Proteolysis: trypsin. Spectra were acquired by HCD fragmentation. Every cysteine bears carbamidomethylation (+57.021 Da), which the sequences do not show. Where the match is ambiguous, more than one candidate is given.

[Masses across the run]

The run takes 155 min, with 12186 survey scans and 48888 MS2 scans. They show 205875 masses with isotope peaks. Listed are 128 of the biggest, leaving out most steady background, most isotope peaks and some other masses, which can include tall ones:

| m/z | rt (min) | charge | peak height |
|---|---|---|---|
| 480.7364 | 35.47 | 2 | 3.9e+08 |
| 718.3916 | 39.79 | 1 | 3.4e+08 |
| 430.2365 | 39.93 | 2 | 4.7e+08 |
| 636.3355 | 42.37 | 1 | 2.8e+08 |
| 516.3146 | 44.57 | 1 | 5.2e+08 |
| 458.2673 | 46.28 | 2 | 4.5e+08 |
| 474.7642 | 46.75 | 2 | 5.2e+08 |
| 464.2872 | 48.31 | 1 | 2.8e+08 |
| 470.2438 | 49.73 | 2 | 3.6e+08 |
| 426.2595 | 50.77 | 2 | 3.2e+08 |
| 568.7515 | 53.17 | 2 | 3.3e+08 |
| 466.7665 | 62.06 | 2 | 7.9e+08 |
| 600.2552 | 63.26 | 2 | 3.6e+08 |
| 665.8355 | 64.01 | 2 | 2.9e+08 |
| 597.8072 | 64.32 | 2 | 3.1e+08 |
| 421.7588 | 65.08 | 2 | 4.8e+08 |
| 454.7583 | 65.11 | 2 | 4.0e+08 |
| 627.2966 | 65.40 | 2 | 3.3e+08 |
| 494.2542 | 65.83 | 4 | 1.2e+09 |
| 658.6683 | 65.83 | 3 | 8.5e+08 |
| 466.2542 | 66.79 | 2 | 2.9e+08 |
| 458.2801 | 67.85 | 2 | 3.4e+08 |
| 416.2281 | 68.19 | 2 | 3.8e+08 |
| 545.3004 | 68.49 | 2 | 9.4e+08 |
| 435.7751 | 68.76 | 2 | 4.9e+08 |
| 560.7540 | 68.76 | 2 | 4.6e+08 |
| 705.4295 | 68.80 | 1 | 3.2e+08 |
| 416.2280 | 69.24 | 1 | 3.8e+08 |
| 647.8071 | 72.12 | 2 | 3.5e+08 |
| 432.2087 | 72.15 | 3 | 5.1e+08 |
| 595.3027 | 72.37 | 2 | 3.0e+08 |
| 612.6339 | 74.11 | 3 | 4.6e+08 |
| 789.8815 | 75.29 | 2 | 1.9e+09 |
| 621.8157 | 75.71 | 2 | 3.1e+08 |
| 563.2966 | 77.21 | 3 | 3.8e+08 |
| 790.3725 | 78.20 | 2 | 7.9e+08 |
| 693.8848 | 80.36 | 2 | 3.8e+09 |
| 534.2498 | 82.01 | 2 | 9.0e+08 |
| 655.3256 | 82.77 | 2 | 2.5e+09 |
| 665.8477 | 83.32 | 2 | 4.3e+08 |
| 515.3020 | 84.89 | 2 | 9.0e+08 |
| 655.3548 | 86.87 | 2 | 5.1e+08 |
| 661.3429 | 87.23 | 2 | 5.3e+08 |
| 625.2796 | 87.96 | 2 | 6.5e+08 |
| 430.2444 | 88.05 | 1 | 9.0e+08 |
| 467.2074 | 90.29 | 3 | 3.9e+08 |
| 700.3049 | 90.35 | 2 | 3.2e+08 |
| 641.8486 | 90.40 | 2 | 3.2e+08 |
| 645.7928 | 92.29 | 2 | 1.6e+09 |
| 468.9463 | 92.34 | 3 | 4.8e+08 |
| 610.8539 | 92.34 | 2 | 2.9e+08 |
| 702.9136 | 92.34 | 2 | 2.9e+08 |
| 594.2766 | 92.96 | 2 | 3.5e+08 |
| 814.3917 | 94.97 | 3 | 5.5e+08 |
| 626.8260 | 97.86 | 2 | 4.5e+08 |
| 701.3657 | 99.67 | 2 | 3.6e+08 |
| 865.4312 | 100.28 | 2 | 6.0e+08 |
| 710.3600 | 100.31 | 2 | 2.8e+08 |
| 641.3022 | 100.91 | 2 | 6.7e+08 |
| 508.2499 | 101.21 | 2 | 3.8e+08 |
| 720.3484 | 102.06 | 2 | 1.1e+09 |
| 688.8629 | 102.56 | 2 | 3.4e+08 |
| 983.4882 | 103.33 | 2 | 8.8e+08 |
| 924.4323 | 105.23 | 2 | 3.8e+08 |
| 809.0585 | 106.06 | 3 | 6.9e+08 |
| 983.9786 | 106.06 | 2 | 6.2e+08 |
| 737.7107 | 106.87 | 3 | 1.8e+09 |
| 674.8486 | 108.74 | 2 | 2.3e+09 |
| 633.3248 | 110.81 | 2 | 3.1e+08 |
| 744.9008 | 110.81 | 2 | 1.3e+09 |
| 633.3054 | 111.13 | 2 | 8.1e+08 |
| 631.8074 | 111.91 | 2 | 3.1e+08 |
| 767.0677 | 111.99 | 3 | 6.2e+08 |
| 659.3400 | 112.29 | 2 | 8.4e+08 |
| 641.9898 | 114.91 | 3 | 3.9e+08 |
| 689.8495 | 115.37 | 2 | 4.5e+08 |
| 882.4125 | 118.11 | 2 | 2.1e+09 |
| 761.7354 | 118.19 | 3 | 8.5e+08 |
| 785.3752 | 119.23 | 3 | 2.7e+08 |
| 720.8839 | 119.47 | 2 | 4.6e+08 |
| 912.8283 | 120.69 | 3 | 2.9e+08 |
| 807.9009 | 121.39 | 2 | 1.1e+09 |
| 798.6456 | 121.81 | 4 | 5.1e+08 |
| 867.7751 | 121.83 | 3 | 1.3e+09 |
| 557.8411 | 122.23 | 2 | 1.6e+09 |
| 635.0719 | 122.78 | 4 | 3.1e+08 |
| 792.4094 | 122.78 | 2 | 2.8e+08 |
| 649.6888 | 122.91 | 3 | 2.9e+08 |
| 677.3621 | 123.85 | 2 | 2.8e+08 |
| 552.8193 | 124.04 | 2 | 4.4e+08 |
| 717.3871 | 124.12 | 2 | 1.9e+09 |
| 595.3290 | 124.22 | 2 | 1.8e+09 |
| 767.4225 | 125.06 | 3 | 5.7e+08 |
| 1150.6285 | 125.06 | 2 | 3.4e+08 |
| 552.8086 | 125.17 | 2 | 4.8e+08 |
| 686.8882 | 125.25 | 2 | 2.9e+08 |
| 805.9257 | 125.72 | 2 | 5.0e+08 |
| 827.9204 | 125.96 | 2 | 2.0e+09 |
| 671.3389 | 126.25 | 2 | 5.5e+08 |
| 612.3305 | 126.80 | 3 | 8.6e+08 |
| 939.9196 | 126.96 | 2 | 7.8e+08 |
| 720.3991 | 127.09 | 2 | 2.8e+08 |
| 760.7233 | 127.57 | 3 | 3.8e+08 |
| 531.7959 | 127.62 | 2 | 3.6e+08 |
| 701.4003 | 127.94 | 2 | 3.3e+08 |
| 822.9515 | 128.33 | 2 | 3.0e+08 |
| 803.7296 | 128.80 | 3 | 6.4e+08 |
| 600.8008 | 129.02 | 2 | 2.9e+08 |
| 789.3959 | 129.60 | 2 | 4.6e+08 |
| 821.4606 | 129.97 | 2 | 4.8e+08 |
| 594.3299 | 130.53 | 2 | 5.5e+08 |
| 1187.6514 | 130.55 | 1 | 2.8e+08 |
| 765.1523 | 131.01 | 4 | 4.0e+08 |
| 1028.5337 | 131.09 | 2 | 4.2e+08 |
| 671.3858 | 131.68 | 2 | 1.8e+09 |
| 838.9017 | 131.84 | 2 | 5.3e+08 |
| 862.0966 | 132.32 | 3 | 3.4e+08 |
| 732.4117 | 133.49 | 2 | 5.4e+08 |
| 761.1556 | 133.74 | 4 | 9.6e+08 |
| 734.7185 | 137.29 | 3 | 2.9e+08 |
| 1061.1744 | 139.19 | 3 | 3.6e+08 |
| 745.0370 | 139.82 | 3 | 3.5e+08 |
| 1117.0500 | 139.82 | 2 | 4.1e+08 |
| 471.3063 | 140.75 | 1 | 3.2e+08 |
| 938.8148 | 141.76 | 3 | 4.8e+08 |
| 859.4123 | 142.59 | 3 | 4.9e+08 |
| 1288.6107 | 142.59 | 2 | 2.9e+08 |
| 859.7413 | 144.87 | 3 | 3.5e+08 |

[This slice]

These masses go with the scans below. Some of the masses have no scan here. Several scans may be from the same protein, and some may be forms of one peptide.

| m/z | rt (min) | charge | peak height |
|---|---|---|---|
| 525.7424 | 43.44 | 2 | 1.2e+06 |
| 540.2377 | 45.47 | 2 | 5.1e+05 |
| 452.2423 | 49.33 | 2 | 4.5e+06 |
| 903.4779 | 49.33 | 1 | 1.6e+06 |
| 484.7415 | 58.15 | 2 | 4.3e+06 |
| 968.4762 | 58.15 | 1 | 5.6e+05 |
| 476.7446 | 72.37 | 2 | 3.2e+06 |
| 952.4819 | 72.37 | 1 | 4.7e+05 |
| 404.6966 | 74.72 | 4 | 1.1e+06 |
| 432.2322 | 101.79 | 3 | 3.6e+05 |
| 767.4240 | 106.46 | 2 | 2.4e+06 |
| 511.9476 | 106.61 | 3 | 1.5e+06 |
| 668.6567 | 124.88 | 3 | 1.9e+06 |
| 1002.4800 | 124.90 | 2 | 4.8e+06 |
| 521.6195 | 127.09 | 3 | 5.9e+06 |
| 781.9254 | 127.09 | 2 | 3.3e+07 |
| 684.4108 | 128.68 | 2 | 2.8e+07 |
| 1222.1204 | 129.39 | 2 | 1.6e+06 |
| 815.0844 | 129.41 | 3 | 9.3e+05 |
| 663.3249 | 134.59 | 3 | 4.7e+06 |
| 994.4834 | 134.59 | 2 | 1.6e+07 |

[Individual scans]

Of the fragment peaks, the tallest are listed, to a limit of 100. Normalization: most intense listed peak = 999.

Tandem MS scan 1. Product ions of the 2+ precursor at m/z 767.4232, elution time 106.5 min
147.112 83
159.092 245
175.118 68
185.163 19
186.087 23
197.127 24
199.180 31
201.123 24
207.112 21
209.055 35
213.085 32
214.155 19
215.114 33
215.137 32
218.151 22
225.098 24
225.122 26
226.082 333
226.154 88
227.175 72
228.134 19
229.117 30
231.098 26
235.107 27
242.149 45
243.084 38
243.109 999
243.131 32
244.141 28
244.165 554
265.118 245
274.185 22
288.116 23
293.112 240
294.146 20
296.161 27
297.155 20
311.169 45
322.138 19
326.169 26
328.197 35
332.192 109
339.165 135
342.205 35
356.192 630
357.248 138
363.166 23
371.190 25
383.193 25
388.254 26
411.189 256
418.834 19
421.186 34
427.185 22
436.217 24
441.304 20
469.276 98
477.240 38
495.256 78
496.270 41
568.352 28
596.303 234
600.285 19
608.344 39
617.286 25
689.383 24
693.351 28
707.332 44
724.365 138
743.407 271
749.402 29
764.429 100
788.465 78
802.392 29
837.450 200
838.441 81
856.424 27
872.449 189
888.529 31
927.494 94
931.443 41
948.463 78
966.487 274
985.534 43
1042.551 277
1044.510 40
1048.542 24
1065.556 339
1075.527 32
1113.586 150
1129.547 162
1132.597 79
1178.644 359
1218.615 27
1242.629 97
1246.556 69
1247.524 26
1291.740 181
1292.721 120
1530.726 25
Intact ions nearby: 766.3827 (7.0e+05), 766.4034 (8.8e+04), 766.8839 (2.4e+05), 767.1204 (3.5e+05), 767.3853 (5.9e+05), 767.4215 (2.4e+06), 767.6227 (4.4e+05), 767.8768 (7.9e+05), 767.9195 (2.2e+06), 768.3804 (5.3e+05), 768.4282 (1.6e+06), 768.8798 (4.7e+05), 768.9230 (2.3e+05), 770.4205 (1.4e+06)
Identified fragments:
147.112: y1 +K
218.151: y2 +A
332.192: y3 +N
495.256: y4 +Y
596.303: y5 +T
724.365: y6 +Q
837.450: y7 +L
966.487: y8 +E
1065.556: y9 +V
1178.644: y10 +L
1291.740: y11 +I
243.109: b2 +NQ
356.192: b3 +I
469.276: b4 +L
568.352: b5 +V
201.123: y2-NH3
707.332: y6-NH3
948.463: y8-H2O
1048.542: y9-NH3
225.098: b2-H2O
226.082: b2-NH3
339.165: b3-NH3
215.114: a2
328.197: a3
186.087: int(NA)
199.180: int(IL-CO)
214.155: int(QI-CO)
227.175: int(IL)
229.117: int(VE)
242.149: int(QI)
265.118: int(TY)
342.205: int(LVE)
371.190: int(ELQ)
Putative peptide: NQILVELQTYNAK
Est. probability: 0.90

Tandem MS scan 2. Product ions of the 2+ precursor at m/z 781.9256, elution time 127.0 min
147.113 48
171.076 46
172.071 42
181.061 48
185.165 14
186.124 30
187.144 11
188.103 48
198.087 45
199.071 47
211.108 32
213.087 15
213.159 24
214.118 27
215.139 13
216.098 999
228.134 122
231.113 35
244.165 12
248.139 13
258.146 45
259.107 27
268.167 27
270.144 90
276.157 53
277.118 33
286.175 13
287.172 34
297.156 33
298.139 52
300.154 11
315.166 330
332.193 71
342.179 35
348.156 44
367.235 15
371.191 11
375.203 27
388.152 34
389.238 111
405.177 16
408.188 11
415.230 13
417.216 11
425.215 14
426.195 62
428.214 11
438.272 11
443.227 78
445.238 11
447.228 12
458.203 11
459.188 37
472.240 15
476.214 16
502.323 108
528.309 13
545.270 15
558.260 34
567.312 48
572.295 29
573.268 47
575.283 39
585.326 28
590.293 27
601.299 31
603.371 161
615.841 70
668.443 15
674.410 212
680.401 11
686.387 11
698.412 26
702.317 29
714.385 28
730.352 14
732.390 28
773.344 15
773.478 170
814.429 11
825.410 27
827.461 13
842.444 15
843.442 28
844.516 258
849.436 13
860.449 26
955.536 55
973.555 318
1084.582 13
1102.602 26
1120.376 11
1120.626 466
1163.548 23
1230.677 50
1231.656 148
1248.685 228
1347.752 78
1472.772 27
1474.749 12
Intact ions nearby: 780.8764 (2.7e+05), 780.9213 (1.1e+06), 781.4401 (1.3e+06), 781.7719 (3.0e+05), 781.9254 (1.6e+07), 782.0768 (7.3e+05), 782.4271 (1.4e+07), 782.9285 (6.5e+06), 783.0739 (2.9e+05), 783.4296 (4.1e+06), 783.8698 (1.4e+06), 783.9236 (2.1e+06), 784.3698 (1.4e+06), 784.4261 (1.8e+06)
Identified fragments:
147.113: y1 +K
276.157: y2 +E
389.238: y3 +L
502.323: y4 +L
603.371: y5 +T
674.410: y6 +A
773.478: y7 +V
844.516: y8 +A
973.555: y9 +E
1120.626: y10 +F
1248.685: y11 +Q
1347.752: y12 +V
216.098: b2 +TN
315.166: b3 +V
443.227: b4 +Q
590.293: b5 +F
258.146: y2-H2O
1230.677: y11-H2O
1231.656: y11-NH3
615.841: y11-H2O(2+)
198.087: b2-H2O
199.071: b2-NH3
297.156: b3-H2O
298.139: b3-NH3
425.215: b4-H2O
426.195: b4-NH3
573.268: b5-NH3
773.344: b7-NH3
188.103: a2
287.172: a3
415.230: a4
186.124: int(NV-CO)
187.144: int(TL-CO)
214.118: int(NV)
215.139: int(TL)
228.134: int(VQ)
259.107: int(FE-H2O)
268.167: int(ATL-H2O)
277.118: int(FE)
286.175: int(ATL)
300.154: int(EAV)
342.179: int(NVQ)
348.156: int(FEA)
371.191: int(EAVA)
375.203: int(VQF)
405.177: int(QFE)
476.214: int(QFEA)
Putative peptide: TNVQFEAVATLLEK
Est. probability: 0.98

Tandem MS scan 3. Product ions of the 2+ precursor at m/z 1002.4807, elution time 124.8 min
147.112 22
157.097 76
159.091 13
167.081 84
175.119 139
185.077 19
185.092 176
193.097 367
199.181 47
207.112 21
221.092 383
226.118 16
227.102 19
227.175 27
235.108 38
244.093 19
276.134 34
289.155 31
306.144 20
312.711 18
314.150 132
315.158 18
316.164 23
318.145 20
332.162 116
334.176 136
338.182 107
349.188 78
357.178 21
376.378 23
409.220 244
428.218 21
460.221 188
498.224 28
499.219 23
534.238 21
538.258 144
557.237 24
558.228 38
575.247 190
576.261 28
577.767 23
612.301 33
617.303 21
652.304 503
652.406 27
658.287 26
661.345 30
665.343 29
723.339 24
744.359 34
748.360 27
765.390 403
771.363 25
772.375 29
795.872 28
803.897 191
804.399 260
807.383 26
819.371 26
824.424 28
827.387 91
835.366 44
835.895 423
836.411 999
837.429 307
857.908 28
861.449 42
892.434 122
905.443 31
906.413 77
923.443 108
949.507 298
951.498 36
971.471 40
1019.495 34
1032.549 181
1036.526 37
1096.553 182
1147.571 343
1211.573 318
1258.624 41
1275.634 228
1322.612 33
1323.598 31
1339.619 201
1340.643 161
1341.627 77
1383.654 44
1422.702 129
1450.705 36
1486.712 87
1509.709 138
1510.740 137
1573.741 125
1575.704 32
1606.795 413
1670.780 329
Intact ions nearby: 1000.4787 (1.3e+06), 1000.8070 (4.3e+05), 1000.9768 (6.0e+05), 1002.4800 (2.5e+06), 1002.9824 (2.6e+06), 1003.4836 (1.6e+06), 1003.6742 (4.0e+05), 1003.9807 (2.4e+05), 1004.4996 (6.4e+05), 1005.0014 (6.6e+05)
Identified fragments:
175.119: y1 +R
338.182: y2 +Y
409.220: y3 +A
538.258: y4 +E
652.304: y5 +N
765.390: y6 +I
949.507: y8 +LA
1096.553: y9 +M[Oxidation]
1211.573: y10 +D
1339.619: y11 +Q
1486.712: y12 +F
1573.741: y13 +S
1670.780: y14 +P
835.895: y14(2+)
892.434: y15(2+) +L
221.092: b2 +GY
334.176: b3 +L
748.360: y6-NH3
1032.549: y9-CH4SO
1147.571: y10-CH4SO
1275.634: y11-CH4SO
1322.612: y11-NH3
1422.702: y12-CH4SO
1606.795: y14-CH4SO
803.897: y14-CH4SO(2+)
827.387: y14-NH3(2+)
316.164: b3-H2O
193.097: a2
157.097: int(PS-CO)
167.081: int(PS-H2O)
185.092: int(PS)
207.112: int(SF-CO)
235.108: int(SF)
244.093: int(QD)
276.134: int(FQ)
314.150: int(PSF-H2O)
332.162: int(PSF)
357.178: int(INE)
460.221: int(PSFQ)
575.247: int(PSFQD)
804.399: y14-CH4SO(2+) iso1
Putative peptide: GYLPSFQDM[Oxidation]LAINEAYR
Est. probability: 0.99

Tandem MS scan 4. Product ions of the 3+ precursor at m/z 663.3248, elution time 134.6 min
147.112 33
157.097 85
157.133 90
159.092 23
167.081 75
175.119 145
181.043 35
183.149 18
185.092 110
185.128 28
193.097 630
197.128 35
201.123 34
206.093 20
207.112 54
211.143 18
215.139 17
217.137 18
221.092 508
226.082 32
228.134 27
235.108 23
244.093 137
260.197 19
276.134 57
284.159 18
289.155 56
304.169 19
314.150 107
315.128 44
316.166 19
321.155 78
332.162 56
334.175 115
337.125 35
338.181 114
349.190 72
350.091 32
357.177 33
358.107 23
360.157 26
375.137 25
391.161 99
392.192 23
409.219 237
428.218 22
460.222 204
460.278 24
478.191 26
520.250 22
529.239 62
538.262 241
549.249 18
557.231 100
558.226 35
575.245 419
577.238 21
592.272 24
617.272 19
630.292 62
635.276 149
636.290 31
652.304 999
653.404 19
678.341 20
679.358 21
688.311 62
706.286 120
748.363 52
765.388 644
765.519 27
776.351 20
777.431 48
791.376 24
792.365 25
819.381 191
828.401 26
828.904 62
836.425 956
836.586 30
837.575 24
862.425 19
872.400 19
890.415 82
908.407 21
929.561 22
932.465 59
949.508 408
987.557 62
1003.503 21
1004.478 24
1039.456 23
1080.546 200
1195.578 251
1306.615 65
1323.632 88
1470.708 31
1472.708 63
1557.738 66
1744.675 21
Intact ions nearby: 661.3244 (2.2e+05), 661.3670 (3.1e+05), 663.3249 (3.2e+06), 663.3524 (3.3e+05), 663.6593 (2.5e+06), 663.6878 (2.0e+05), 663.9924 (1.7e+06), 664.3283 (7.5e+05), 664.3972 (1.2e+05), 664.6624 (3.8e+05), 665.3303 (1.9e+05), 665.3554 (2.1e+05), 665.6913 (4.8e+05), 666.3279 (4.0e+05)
Relative to scan 3, this peptide measures about 15.99 Da lighter. Recurring here: scan 3's b3, y1, y2, y3, y4, y5, y6 and y8. Moved by the same mass: scan 3's y9 to 1080.546, y10 to 1195.578, y11 to 1323.632, y12 to 1470.708, y13 to 1557.738.
Identified fragments:
175.119: y1 +R
338.181: y2 +Y
409.219: y3 +A
538.262: y4 +E
652.304: y5 +N
765.388: y6 +I
836.425: y7 +A
949.508: y8 +L
1080.546: y9 +M
1195.578: y10 +D
1323.632: y11 +Q
1470.708: y12 +F
1557.738: y13 +S
221.092: b2 +GY
334.175: b3 +L
908.407: b8
1039.456: b9 +M
321.155: y2-NH3
392.192: y3-NH3
520.250: y4-H2O
635.276: y5-NH3
748.363: y6-NH3
1306.615: y11-NH3
819.381: y14-NH3(2+)
316.166: b3-H2O
193.097: a2
157.097: int(PS-CO)
157.133: int(LA-CO)
167.081: int(PS-H2O)
183.149: int(LP-CO)
185.092: int(PS)
185.128: int(LA)
207.112: int(SF-CO)
211.143: int(LP)
228.134: int(IN)
235.108: int(SF)
244.093: int(QD)
276.134: int(FQ)
314.150: int(PSF-H2O)
315.128: int(NEA)
332.162: int(PSF)
357.177: int(INE)
360.157: int(DML)
391.161: int(FQD)
460.222: int(PSFQ)
478.191: int(SFQD)
575.245: int(PSFQD)
706.286: int(PSFQDM)
Putative peptide: GYLPSFQDMLAINEAYR
Est. probability: 0.99

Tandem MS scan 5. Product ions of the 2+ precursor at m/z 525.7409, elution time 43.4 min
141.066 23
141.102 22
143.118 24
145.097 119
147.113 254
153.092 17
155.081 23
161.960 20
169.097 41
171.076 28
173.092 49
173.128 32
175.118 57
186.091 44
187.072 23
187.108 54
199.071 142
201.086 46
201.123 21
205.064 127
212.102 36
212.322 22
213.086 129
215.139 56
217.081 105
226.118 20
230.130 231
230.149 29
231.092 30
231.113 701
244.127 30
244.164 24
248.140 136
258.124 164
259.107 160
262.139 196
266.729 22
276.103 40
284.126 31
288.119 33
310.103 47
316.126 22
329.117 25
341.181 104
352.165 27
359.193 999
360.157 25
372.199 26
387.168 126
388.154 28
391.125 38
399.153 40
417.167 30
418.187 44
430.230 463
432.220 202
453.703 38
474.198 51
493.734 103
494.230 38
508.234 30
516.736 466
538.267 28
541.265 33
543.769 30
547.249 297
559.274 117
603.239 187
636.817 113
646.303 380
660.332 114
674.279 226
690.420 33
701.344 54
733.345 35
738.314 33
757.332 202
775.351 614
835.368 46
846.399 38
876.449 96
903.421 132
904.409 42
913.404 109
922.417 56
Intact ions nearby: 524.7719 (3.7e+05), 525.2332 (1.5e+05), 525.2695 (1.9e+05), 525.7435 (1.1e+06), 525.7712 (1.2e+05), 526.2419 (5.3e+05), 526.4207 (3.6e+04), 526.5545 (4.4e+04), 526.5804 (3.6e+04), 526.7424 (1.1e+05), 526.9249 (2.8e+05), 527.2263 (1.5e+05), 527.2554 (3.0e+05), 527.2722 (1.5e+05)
Identified fragments:
147.113: y1 +K
262.139: y2 +D
359.193: y3 +P
430.230: y4 +A
559.274: y5 +E
646.303: y6 +S
775.351: y7 +E
922.417: y8 +F
244.127: y2-H2O
341.181: y3-H2O
541.265: y5-H2O
757.332: y7-H2O
904.409: y8-H2O
258.124: b2-H2O
259.107: b2-NH3
387.168: b3-H2O
388.154: b3-NH3
474.198: b4-H2O
603.239: b5-H2O
674.279: b6-H2O
248.140: a2
516.736: precursor-H2O(2+)
141.102: int(AP-CO)
169.097: int(AP)
173.092: int(EA-CO)
199.071: int(ES-H2O)
201.086: int(EA)
213.086: int(PD)
217.081: int(ES)
284.126: int(APD)
288.119: int(SEA)
Putative peptide: QFESEAPDK
Est. probability: 0.99
Likely interfering peptide: M[Oxidation]GADIDAEGR, charge 2, m/z 525.73; its peaks: y1 175.118, b2 205.064, b3 276.103, b4 391.125, y4 432.220, y5 547.249, y6 660.332, y8 846.399, y9 903.421

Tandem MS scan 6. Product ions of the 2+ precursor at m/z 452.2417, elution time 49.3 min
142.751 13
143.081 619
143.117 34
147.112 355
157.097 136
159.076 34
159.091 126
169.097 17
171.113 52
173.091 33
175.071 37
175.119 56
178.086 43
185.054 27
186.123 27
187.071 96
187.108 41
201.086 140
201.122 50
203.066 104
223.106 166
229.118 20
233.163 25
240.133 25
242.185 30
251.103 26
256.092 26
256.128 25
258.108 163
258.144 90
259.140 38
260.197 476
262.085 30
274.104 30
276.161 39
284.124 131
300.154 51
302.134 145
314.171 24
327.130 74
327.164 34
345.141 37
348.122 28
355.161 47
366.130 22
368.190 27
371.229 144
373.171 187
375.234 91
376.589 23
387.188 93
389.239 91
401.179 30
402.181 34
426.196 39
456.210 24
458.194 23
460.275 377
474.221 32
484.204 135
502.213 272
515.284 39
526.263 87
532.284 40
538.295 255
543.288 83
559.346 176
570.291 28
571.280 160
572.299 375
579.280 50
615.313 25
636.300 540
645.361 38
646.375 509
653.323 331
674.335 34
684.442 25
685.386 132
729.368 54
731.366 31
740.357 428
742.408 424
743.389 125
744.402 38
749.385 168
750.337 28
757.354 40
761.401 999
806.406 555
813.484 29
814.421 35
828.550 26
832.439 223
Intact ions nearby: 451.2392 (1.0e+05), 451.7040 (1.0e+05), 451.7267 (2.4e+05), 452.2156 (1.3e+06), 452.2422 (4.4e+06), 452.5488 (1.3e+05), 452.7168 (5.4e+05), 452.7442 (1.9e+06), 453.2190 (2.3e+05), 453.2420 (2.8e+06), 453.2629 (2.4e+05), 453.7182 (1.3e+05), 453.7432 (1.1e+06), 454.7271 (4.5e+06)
Identified fragments:
147.112: y1 +K
260.197: y2 +I
389.239: y3 +E
460.275: y4 +A
559.346: y5 +V
646.375: y6 +S
761.401: y7 +D
832.439: y8 +A
143.081: b2 +AA
258.108: b3 +D
345.141: b4 +S
242.185: y2-H2O
371.229: y3-H2O
743.389: y7-H2O
814.421: y8-H2O
327.130: b4-H2O
426.196: b5-H2O
240.133: int(SVA-H2O)
256.092: int(ADS-H2O)
258.144: int(SVA)
274.104: int(ADS)
284.124: int(DSV-H2O)
300.154: int(VAE)
302.134: int(DSV)
314.171: int(AEI)
373.171: int(ADSV)
387.188: int(SVAE)
Putative peptide: AADSVAEIK
Est. probability: 0.99
Likely interfering peptide: YSDYVTR, charge 2, m/z 452.21; its peaks: y1 175.119, b2 251.103, b3 366.130, y3 375.234, y4 538.295, y5 653.323, y6 740.357

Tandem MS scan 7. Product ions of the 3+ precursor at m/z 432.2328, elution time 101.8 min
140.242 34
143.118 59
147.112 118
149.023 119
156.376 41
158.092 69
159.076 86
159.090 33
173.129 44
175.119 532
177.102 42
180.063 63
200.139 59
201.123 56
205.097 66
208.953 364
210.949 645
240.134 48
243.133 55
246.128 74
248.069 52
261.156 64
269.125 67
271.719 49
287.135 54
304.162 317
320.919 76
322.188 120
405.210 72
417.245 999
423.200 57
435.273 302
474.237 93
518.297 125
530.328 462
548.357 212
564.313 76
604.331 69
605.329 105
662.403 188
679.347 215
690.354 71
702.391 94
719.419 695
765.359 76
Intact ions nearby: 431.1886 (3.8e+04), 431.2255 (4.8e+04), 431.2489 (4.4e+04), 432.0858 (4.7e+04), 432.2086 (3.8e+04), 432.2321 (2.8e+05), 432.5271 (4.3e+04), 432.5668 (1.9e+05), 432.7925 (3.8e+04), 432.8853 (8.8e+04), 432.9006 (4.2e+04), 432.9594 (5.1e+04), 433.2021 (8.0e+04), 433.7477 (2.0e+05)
Identified fragments:
175.119: y1 +R
304.162: y2 +E
417.245: y3 +L
530.328: y4 +L
690.354: y5 +C
405.210: b3 +KFE
518.297: b4 +I
605.329: b5 +S
765.359: b6 +C
158.092: y1-NH3
287.135: y2-NH3
474.237: int(ISCL)
Putative peptide: KFEISCLLER
Est. probability: 0.99

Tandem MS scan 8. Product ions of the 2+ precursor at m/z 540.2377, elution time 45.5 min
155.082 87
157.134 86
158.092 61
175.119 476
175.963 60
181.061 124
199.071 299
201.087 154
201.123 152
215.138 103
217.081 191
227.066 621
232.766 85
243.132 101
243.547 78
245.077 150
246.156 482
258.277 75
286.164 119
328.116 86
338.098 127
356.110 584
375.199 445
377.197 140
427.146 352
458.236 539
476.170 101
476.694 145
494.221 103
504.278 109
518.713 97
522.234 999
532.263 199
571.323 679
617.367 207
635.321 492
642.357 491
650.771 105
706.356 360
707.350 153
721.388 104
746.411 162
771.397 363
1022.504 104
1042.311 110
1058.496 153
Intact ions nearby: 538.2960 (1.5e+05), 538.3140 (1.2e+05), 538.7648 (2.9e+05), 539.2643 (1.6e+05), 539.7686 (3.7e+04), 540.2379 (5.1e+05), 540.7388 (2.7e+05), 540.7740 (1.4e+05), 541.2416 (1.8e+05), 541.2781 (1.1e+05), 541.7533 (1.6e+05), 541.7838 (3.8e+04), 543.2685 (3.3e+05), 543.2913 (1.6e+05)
Identified fragments:
175.119: y1 +R
246.156: y2 +A
375.199: y3 +E
522.234: y4 +M[Oxidation]
635.321: y5 +L
706.356: y6 +A
245.077: b2 +ED
158.092: y1-NH3
458.236: y4-CH4SO
571.323: y5-CH4SO
642.357: y6-CH4SO
771.397: y7-CH4SO
227.066: b2-H2O
356.110: b3-H2O
427.146: b4-H2O
217.081: a2
201.087: int(EA)
Putative peptide: EDEALM[Oxidation]EAR
Est. probability: 0.99

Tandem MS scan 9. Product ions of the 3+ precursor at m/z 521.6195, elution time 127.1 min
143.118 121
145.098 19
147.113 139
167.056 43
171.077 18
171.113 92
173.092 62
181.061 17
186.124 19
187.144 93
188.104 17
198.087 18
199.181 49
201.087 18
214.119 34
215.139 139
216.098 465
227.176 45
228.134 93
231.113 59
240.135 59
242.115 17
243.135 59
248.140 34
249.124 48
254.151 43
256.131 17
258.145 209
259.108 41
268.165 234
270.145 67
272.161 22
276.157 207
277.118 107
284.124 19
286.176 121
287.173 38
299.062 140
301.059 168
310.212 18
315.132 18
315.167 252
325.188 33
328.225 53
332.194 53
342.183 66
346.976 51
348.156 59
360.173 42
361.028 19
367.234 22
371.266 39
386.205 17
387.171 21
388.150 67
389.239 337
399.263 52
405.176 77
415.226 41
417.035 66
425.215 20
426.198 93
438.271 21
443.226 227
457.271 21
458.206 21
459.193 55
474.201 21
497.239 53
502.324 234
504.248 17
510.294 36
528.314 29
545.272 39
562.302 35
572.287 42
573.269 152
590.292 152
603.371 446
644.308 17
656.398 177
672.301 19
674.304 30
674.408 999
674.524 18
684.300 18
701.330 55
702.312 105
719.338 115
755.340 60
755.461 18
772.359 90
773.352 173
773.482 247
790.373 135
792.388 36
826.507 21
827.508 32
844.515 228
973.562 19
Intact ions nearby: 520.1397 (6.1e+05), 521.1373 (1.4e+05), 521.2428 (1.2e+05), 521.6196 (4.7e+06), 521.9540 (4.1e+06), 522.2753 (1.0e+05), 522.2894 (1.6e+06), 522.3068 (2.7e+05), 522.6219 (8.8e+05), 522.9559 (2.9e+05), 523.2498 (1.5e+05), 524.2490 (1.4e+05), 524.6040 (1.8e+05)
Same neutral mass as scan 2, at another charge and at about the same time. Shared peaks include that scan's y2, y3, y4, y5, y6, y7, y8 and y9.
Identified fragments:
147.113: y1 +K
276.157: y2 +E
389.239: y3 +L
502.324: y4 +L
603.371: y5 +T
674.408: y6 +A
773.482: y7 +V
844.515: y8 +A
973.562: y9 +E
216.098: b2 +TN
315.167: b3 +V
443.226: b4 +Q
590.292: b5 +F
719.338: b6 +E
790.373: b7 +A
258.145: y2-H2O
656.398: y6-H2O
755.461: y7-H2O
826.507: y8-H2O
198.087: b2-H2O
425.215: b4-H2O
426.198: b4-NH3
572.287: b5-H2O
573.269: b5-NH3
701.330: b6-H2O
702.312: b6-NH3
772.359: b7-H2O
773.352: b7-NH3
188.104: a2
287.173: a3
562.302: a5
143.118: int(AV-CO)
145.098: int(AT-CO)
171.113: int(AV)
173.092: int(AT)
186.124: int(NV-CO)
187.144: int(TL-CO)
199.181: int(LL-CO)
201.087: int(EA)
214.119: int(NV)
215.139: int(TL)
227.176: int(LL)
228.134: int(VQ)
243.135: int(LE)
249.124: int(FE-CO)
254.151: int(VAT-H2O)
259.108: int(FE-H2O)
268.165: int(ATL-H2O)
272.161: int(VAT)
277.118: int(FE)
286.176: int(ATL)
310.212: int(TLL-H2O)
328.225: int(TLL)
348.156: int(FEA)
399.263: int(ATLL)
405.176: int(QFE)
504.248: int(VQFE)
Putative peptide: TNVQFEAVATLLEK
Est. probability: 0.99

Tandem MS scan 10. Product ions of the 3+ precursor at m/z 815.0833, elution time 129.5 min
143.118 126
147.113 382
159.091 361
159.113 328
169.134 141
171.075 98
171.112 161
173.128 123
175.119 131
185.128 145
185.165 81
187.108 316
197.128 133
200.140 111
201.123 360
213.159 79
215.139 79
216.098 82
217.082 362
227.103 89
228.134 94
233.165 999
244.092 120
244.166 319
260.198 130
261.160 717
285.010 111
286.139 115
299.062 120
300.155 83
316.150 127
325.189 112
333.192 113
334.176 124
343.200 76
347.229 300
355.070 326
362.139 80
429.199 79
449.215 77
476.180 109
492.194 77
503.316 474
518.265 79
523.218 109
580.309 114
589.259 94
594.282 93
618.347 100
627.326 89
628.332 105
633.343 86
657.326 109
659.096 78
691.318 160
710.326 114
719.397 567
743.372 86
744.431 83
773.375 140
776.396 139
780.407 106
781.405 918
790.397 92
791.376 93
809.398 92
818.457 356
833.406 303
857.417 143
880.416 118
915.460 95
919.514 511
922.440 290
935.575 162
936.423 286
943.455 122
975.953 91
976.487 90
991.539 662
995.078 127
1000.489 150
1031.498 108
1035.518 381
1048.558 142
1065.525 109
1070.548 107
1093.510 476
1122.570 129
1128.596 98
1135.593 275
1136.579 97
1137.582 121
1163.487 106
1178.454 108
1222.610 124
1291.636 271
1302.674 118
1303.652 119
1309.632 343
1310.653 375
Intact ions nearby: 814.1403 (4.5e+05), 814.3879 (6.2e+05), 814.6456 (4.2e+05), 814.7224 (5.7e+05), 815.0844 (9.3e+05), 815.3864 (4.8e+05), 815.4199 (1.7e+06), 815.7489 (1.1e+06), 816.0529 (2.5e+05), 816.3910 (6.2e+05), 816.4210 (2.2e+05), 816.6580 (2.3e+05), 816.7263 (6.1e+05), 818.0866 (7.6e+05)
Identified fragments:
147.113: y1 +K
260.198: y2 +L
347.229: y3 +S
503.316: y5 +GV
618.347: y6 +D
719.397: y7 +T
818.457: y8 +V
919.514: y9 +T
1048.558: y10 +E
1135.593: y11 +S
1222.610: y12 +S
1309.632: y13 +S
187.108: b2 +SV
334.176: b3 +F
922.440: b8
1035.518: b9 +L
215.139: y4-NH3(2+)
691.318: b6-H2O
1291.636: b12-NH3
159.113: a2
809.398: precursor-NH3(3+)
316.150: int(VTD)
362.139: int(M[Oxidation]DV)
476.180: int(M[Oxidation]DVN)
523.218: int(FLM[Oxidation]D)
Putative peptide: SVFLM[Oxidation]DVNLVSSSETVTDGVSLK
Est. probability: 0.99

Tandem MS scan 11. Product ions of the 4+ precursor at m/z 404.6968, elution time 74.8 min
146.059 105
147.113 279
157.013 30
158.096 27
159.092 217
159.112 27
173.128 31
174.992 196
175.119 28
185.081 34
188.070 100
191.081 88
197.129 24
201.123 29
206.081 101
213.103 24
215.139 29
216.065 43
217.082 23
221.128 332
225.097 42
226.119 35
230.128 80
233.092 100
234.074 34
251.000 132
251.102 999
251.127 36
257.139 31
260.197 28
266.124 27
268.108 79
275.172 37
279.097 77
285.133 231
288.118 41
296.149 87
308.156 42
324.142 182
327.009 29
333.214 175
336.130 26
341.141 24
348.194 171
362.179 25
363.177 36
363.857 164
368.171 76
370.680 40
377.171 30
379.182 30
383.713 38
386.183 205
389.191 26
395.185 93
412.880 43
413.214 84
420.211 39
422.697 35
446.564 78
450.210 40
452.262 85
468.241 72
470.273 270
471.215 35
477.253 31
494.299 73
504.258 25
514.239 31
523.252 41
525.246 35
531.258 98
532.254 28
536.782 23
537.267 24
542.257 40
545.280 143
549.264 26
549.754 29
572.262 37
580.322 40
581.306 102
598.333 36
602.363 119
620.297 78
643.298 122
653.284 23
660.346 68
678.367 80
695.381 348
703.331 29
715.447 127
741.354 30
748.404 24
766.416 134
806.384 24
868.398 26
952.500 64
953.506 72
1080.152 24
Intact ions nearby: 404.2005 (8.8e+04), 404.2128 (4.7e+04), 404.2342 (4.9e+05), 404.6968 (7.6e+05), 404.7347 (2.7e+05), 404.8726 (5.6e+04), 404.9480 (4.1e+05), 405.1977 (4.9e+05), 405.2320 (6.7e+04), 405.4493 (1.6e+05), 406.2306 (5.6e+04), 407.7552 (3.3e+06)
Identified fragments:
147.113: y1 +K
333.214: y3 +SV
470.273: y4 +H
598.333: y5 +Q
695.381: y6 +P
348.194: y6(2+)
766.416: y7 +A
383.713: y7(2+)
952.500: y8 +W
545.280: y9(2+) +H
363.857: y9(3+)
412.880: y10(3+) +F
446.564: y11(3+) +T
279.097: b2 +DY
452.262: y4-H2O
580.322: y5-H2O
581.306: y5-NH3
748.404: y7-H2O
468.241: y8-NH3(2+)
251.102: a2
225.097: int(HS)
226.119: int(PQ)
257.139: int(FH-CO)
266.124: int(QH)
285.133: int(FH)
363.177: int(PQH)
368.171: int(TFH-H2O)
386.183: int(TFH)
395.185: int(HWA)
450.210: int(PQHS)
471.215: int(FHW)
572.262: int(TFHW)
159.092: imm W
953.506: y8 iso1
Putative peptide: DYTFHWAPQHSVK
Est. probability: 0.99

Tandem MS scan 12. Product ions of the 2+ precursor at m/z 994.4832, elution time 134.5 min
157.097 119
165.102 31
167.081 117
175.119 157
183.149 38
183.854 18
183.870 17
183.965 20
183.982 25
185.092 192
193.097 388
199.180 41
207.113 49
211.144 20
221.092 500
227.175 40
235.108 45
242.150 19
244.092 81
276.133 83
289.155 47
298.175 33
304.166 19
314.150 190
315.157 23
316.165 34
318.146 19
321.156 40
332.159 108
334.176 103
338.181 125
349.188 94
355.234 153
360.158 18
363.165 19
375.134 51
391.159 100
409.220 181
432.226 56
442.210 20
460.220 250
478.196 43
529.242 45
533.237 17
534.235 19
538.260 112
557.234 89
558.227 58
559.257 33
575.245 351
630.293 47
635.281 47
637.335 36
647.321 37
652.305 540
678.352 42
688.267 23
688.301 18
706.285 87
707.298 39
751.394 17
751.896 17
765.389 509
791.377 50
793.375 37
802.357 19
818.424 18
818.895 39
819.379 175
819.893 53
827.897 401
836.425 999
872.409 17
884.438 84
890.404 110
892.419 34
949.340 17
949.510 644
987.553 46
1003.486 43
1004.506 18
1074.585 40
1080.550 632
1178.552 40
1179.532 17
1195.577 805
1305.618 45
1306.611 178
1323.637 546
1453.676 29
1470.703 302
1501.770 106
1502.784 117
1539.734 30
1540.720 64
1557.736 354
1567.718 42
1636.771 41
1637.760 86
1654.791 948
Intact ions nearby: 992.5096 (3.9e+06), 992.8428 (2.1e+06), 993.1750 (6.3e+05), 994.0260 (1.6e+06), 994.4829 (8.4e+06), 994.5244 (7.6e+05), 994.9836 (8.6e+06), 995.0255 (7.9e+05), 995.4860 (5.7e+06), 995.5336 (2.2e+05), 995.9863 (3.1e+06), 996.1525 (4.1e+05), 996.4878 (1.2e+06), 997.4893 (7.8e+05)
The same neutral mass as scan 4, at another charge and at about the same time. The peaks in common include that scan's y6, y7, y8, y9, y10, y11, y12 and y13.
Identified fragments:
175.119: y1 +R
338.181: y2 +Y
409.220: y3 +A
538.260: y4 +E
652.305: y5 +N
765.389: y6 +I
836.425: y7 +A
949.510: y8 +L
1080.550: y9 +M
1195.577: y10 +D
1323.637: y11 +Q
1470.703: y12 +F
1557.736: y13 +S
1654.791: y14 +P
827.897: y14(2+)
884.438: y15(2+) +L
221.092: b2 +GY
334.176: b3 +L
321.156: y2-NH3
635.281: y5-NH3
1178.552: y10-NH3
1305.618: y11-H2O
1306.611: y11-NH3
1453.676: y12-NH3
1539.734: y13-H2O
1540.720: y13-NH3
1636.771: y14-H2O
1637.760: y14-NH3
818.895: y14-H2O(2+)
819.379: y14-NH3(2+)
316.165: b3-H2O
647.321: b6-H2O
890.404: b8-H2O
193.097: a2
157.097: int(PS-CO)
167.081: int(PS-H2O)
183.149: int(LP-CO)
185.092: int(PS)
207.113: int(SF-CO)
211.144: int(LP)
235.108: int(SF)
244.092: int(QD)
276.133: int(FQ)
298.175: int(LPS)
314.150: int(PSF-H2O)
332.159: int(PSF)
360.158: int(DML)
363.165: int(SFQ)
375.134: int(QDM)
391.159: int(FQD)
460.220: int(PSFQ)
478.196: int(SFQD)
575.245: int(PSFQD)
706.285: int(PSFQDM)
Putative peptide: GYLPSFQDMLAINEAYR
Est. probability: 0.99
Likely interfering peptide: LLQMPGSWSPLVSMAIEK, charge 2, m/z 994.02; its peaks: b2 227.175, b3 355.234, y6 678.352, y9 987.553, y10 1074.585, y14 1501.770

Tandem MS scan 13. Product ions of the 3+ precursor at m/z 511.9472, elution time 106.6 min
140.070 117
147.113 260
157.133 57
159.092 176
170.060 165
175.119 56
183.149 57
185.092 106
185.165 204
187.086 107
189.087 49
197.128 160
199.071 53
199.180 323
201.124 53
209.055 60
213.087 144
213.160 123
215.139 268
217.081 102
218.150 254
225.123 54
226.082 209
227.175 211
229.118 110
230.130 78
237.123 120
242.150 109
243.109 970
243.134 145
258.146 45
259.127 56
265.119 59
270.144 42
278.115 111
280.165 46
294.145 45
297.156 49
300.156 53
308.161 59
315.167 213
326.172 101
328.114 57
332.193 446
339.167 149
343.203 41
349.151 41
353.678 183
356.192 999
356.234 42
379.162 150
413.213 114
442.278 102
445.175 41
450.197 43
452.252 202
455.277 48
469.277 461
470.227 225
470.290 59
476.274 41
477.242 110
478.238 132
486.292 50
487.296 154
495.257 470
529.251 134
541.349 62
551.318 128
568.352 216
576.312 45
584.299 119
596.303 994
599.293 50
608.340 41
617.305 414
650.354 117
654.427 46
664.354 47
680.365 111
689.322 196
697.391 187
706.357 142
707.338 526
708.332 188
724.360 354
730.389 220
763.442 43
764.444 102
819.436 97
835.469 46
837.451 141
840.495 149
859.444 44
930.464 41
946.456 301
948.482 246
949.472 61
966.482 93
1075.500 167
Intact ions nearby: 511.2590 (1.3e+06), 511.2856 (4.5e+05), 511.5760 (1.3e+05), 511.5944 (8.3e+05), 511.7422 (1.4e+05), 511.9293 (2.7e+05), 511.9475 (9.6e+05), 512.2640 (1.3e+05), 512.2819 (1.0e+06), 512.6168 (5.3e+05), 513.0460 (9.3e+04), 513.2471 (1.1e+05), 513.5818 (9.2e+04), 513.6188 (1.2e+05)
Same neutral mass as scan 1, at another charge and at about the same time. Shared peaks include scan 1's y1, y2, y3, y4, y5, y6, y7 and y8.
Identified fragments:
147.113: y1 +K
218.150: y2 +A
332.193: y3 +N
495.257: y4 +Y
596.303: y5 +T
724.360: y6 +Q
837.451: y7 +L
966.482: y8 +E
243.109: b2 +NQ
356.192: b3 +I
469.277: b4 +L
568.352: b5 +V
697.391: b6 +E
201.124: y2-NH3
315.167: y3-NH3
477.242: y4-H2O
706.357: y6-H2O
707.338: y6-NH3
353.678: y6-H2O(2+)
819.436: y7-H2O
948.482: y8-H2O
949.472: y8-NH3
226.082: b2-NH3
339.167: b3-NH3
452.252: b4-NH3
551.318: b5-NH3
680.365: b6-NH3
185.165: int(LV-CO)
199.180: int(IL-CO)
213.160: int(LV)
215.139: int(EL-CO)
225.123: int(EL-H2O)
227.175: int(IL)
229.118: int(VE)
237.123: int(TY-CO)
242.150: int(QI)
243.134: int(EL)
265.119: int(TY)
278.115: int(YN)
349.151: int(YNA)
379.162: int(TYN)
450.197: int(TYNA)
Putative peptide: NQILVELQTYNAK
Est. probability: 0.99
Likely interfering peptide: ETLLESELFGHEK, charge 3, m/z 511.26; its peaks: y3 413.213, y5 617.305, y6 730.389, y8 946.456, y9 1075.500

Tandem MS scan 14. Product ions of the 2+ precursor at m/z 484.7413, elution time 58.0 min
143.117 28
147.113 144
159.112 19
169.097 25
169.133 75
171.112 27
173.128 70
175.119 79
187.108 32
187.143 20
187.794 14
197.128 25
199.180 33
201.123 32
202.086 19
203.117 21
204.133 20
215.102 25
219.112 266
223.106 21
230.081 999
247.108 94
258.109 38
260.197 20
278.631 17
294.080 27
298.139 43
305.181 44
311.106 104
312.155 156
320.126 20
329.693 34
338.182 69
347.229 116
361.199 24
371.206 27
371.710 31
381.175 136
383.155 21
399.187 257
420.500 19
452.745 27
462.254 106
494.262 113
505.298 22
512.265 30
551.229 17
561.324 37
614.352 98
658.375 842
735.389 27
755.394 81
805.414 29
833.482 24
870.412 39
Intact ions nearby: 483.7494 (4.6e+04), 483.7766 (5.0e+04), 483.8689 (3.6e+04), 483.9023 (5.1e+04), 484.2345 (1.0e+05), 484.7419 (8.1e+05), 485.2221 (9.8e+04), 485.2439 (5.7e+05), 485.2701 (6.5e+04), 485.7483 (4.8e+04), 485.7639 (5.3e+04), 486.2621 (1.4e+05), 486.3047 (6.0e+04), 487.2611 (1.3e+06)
Identified fragments:
147.113: y1 +K
260.197: y2 +I
347.229: y3 +S
462.254: y4 +D
561.324: y5 +V
658.375: y6 +P
329.693: y6(2+)
805.414: y7 +M[Oxidation]
311.106: b2 +YM[Oxidation]
247.108: b2-CH4SO
452.745: precursor-CH4SO(2+)
312.155: int(PVD)
399.187: int(PVDS)
Putative peptide: YM[Oxidation]PVDSIK
Est. probability: 0.99

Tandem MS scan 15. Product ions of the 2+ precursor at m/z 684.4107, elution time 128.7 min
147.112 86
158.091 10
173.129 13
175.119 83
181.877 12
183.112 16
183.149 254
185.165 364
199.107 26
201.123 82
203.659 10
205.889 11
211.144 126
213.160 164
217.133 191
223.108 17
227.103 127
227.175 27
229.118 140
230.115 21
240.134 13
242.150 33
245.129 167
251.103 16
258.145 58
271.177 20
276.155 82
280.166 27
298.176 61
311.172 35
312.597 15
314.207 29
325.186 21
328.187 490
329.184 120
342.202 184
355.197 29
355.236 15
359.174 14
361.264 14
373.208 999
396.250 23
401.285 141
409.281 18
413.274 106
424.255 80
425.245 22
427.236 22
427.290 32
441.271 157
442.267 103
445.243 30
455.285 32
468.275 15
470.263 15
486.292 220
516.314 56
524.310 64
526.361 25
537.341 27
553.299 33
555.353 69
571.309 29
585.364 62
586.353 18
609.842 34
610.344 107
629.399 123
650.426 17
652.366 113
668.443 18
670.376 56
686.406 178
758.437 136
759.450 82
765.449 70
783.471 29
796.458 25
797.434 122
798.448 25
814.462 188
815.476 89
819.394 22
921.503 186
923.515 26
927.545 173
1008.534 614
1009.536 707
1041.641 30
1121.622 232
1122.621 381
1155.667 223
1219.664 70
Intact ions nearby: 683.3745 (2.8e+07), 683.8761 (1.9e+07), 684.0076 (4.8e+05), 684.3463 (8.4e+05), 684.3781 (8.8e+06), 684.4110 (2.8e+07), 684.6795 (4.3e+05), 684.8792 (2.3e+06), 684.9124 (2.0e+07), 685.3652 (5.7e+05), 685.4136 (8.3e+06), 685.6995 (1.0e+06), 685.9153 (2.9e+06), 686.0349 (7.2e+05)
Identified fragments:
147.112: y1 +K
276.155: y2 +E
373.208: y3 +P
486.292: y4 +I
585.364: y5 +V
686.406: y6 +T
814.462: y7 +Q
927.545: y8 +L
1155.667: y10 +DL
213.160: b2 +VL
328.187: b3 +D
441.271: b4 +L
258.145: y2-H2O
355.197: y3-H2O
796.458: y7-H2O
797.434: y7-NH3
765.449: b7-H2O
185.165: a2
413.274: a4
311.172: int(QTV-H2O)
314.207: int(TVI)
329.184: int(QTV)
342.202: int(LDL)
355.236: int(LLQ)
442.267: int(LQTV)
455.285: int(LDLL)
470.263: int(DLLQ)
Putative peptide: VLDLLQTVIPEK
Est. probability: 0.99

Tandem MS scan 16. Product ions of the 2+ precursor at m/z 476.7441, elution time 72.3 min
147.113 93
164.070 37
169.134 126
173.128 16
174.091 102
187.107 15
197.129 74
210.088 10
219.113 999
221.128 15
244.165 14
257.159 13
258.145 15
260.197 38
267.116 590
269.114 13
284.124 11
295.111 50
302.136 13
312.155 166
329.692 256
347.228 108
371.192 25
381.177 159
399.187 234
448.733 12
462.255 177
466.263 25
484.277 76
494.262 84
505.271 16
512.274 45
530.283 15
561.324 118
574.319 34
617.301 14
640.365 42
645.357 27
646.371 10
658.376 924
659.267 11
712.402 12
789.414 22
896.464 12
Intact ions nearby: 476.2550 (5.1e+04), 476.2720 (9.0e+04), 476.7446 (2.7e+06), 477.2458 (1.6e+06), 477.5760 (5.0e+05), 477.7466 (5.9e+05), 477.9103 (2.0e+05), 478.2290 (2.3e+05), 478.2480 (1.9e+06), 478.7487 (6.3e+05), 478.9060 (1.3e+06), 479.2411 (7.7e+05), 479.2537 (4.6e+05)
Relative to scan 14, the neutral mass is about 15.99 Da lighter. Shared peaks include scan 14's y1, y2, y3, y4, y5, y6 and y6(2+). Shifted by that mass: scan 14's b2 to 295.111, y7 to 789.414.
Identified fragments:
147.113: y1 +K
260.197: y2 +I
347.228: y3 +S
462.255: y4 +D
561.324: y5 +V
658.376: y6 +P
329.692: y6(2+)
789.414: y7 +M
295.111: b2 +YM
640.365: y6-H2O
267.116: a2
169.134: int(PV-CO)
197.129: int(PV)
284.124: int(VDS-H2O)
302.136: int(VDS)
312.155: int(PVD)
399.187: int(PVDS)
512.274: int(PVDSI)
Putative peptide: YMPVDSIK
Est. probability: 0.99

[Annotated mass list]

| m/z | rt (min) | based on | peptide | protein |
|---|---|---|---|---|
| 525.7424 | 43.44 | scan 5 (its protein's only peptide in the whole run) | QFESEAPDK | Lipoprotein (Q6MMP5) (rests on one peptide) |
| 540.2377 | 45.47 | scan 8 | EDEALM[Oxidation]EAR | pilN |
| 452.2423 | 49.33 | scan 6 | AADSVAEIK | pilN |
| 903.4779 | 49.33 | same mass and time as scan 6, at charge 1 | AADSVAEIK | pilN |
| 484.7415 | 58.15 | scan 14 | YM[Oxidation]PVDSIK | Lipoprotein (Q6MIS8) |
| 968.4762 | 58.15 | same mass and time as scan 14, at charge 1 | YM[Oxidation]PVDSIK | Lipoprotein (Q6MIS8) |
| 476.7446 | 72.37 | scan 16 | YMPVDSIK | Lipoprotein (Q6MIS8) |
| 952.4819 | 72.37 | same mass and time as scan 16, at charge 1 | YMPVDSIK | Lipoprotein (Q6MIS8) |
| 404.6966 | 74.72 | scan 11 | DYTFHWAPQHSVK | Lipoprotein (Q6MIS8) |
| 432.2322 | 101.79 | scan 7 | KFEISCLLER | pilN |
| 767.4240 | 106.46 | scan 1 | NQILVELQTYNAK | pilN |
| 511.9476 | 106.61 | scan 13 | NQILVELQTYNAK | pilN |
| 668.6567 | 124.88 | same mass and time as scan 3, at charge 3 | GYLPSFQDM[Oxidation]LAINEAYR | Lipoprotein (Q6MIS8) |
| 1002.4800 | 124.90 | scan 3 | GYLPSFQDM[Oxidation]LAINEAYR | Lipoprotein (Q6MIS8) |
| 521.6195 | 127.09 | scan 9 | TNVQFEAVATLLEK | Lipoprotein (Q6MIS8) |
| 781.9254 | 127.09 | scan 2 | TNVQFEAVATLLEK | Lipoprotein (Q6MIS8) |
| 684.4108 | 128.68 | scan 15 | VLDLLQTVIPEK | pilN |
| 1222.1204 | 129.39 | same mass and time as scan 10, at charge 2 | SVFLM[Oxidation]DVNLVSSSETVTDGVSLK | pilN |
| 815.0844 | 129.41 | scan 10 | SVFLM[Oxidation]DVNLVSSSETVTDGVSLK | pilN |
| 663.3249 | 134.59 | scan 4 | GYLPSFQDMLAINEAYR | Lipoprotein (Q6MIS8) |
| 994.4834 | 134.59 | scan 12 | GYLPSFQDMLAINEAYR | Lipoprotein (Q6MIS8) |

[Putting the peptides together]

- Scans 1, 6, 7, 8, 10, 13 and 15: 6 peptides of Fimbrial assembly membrane protein (pilN, Q6MPI9). These scans cover residues 72-93, 97-105, 122-133 and 168-200 of its 203 residues.
- Scans 2, 3, 4, 9, 11, 12, 14 and 16: 4 peptides of Lipoprotein (Bd3070, Q6MIS8). These scans cover residues 386-398, 418-439 and 453-469 of its 509 residues.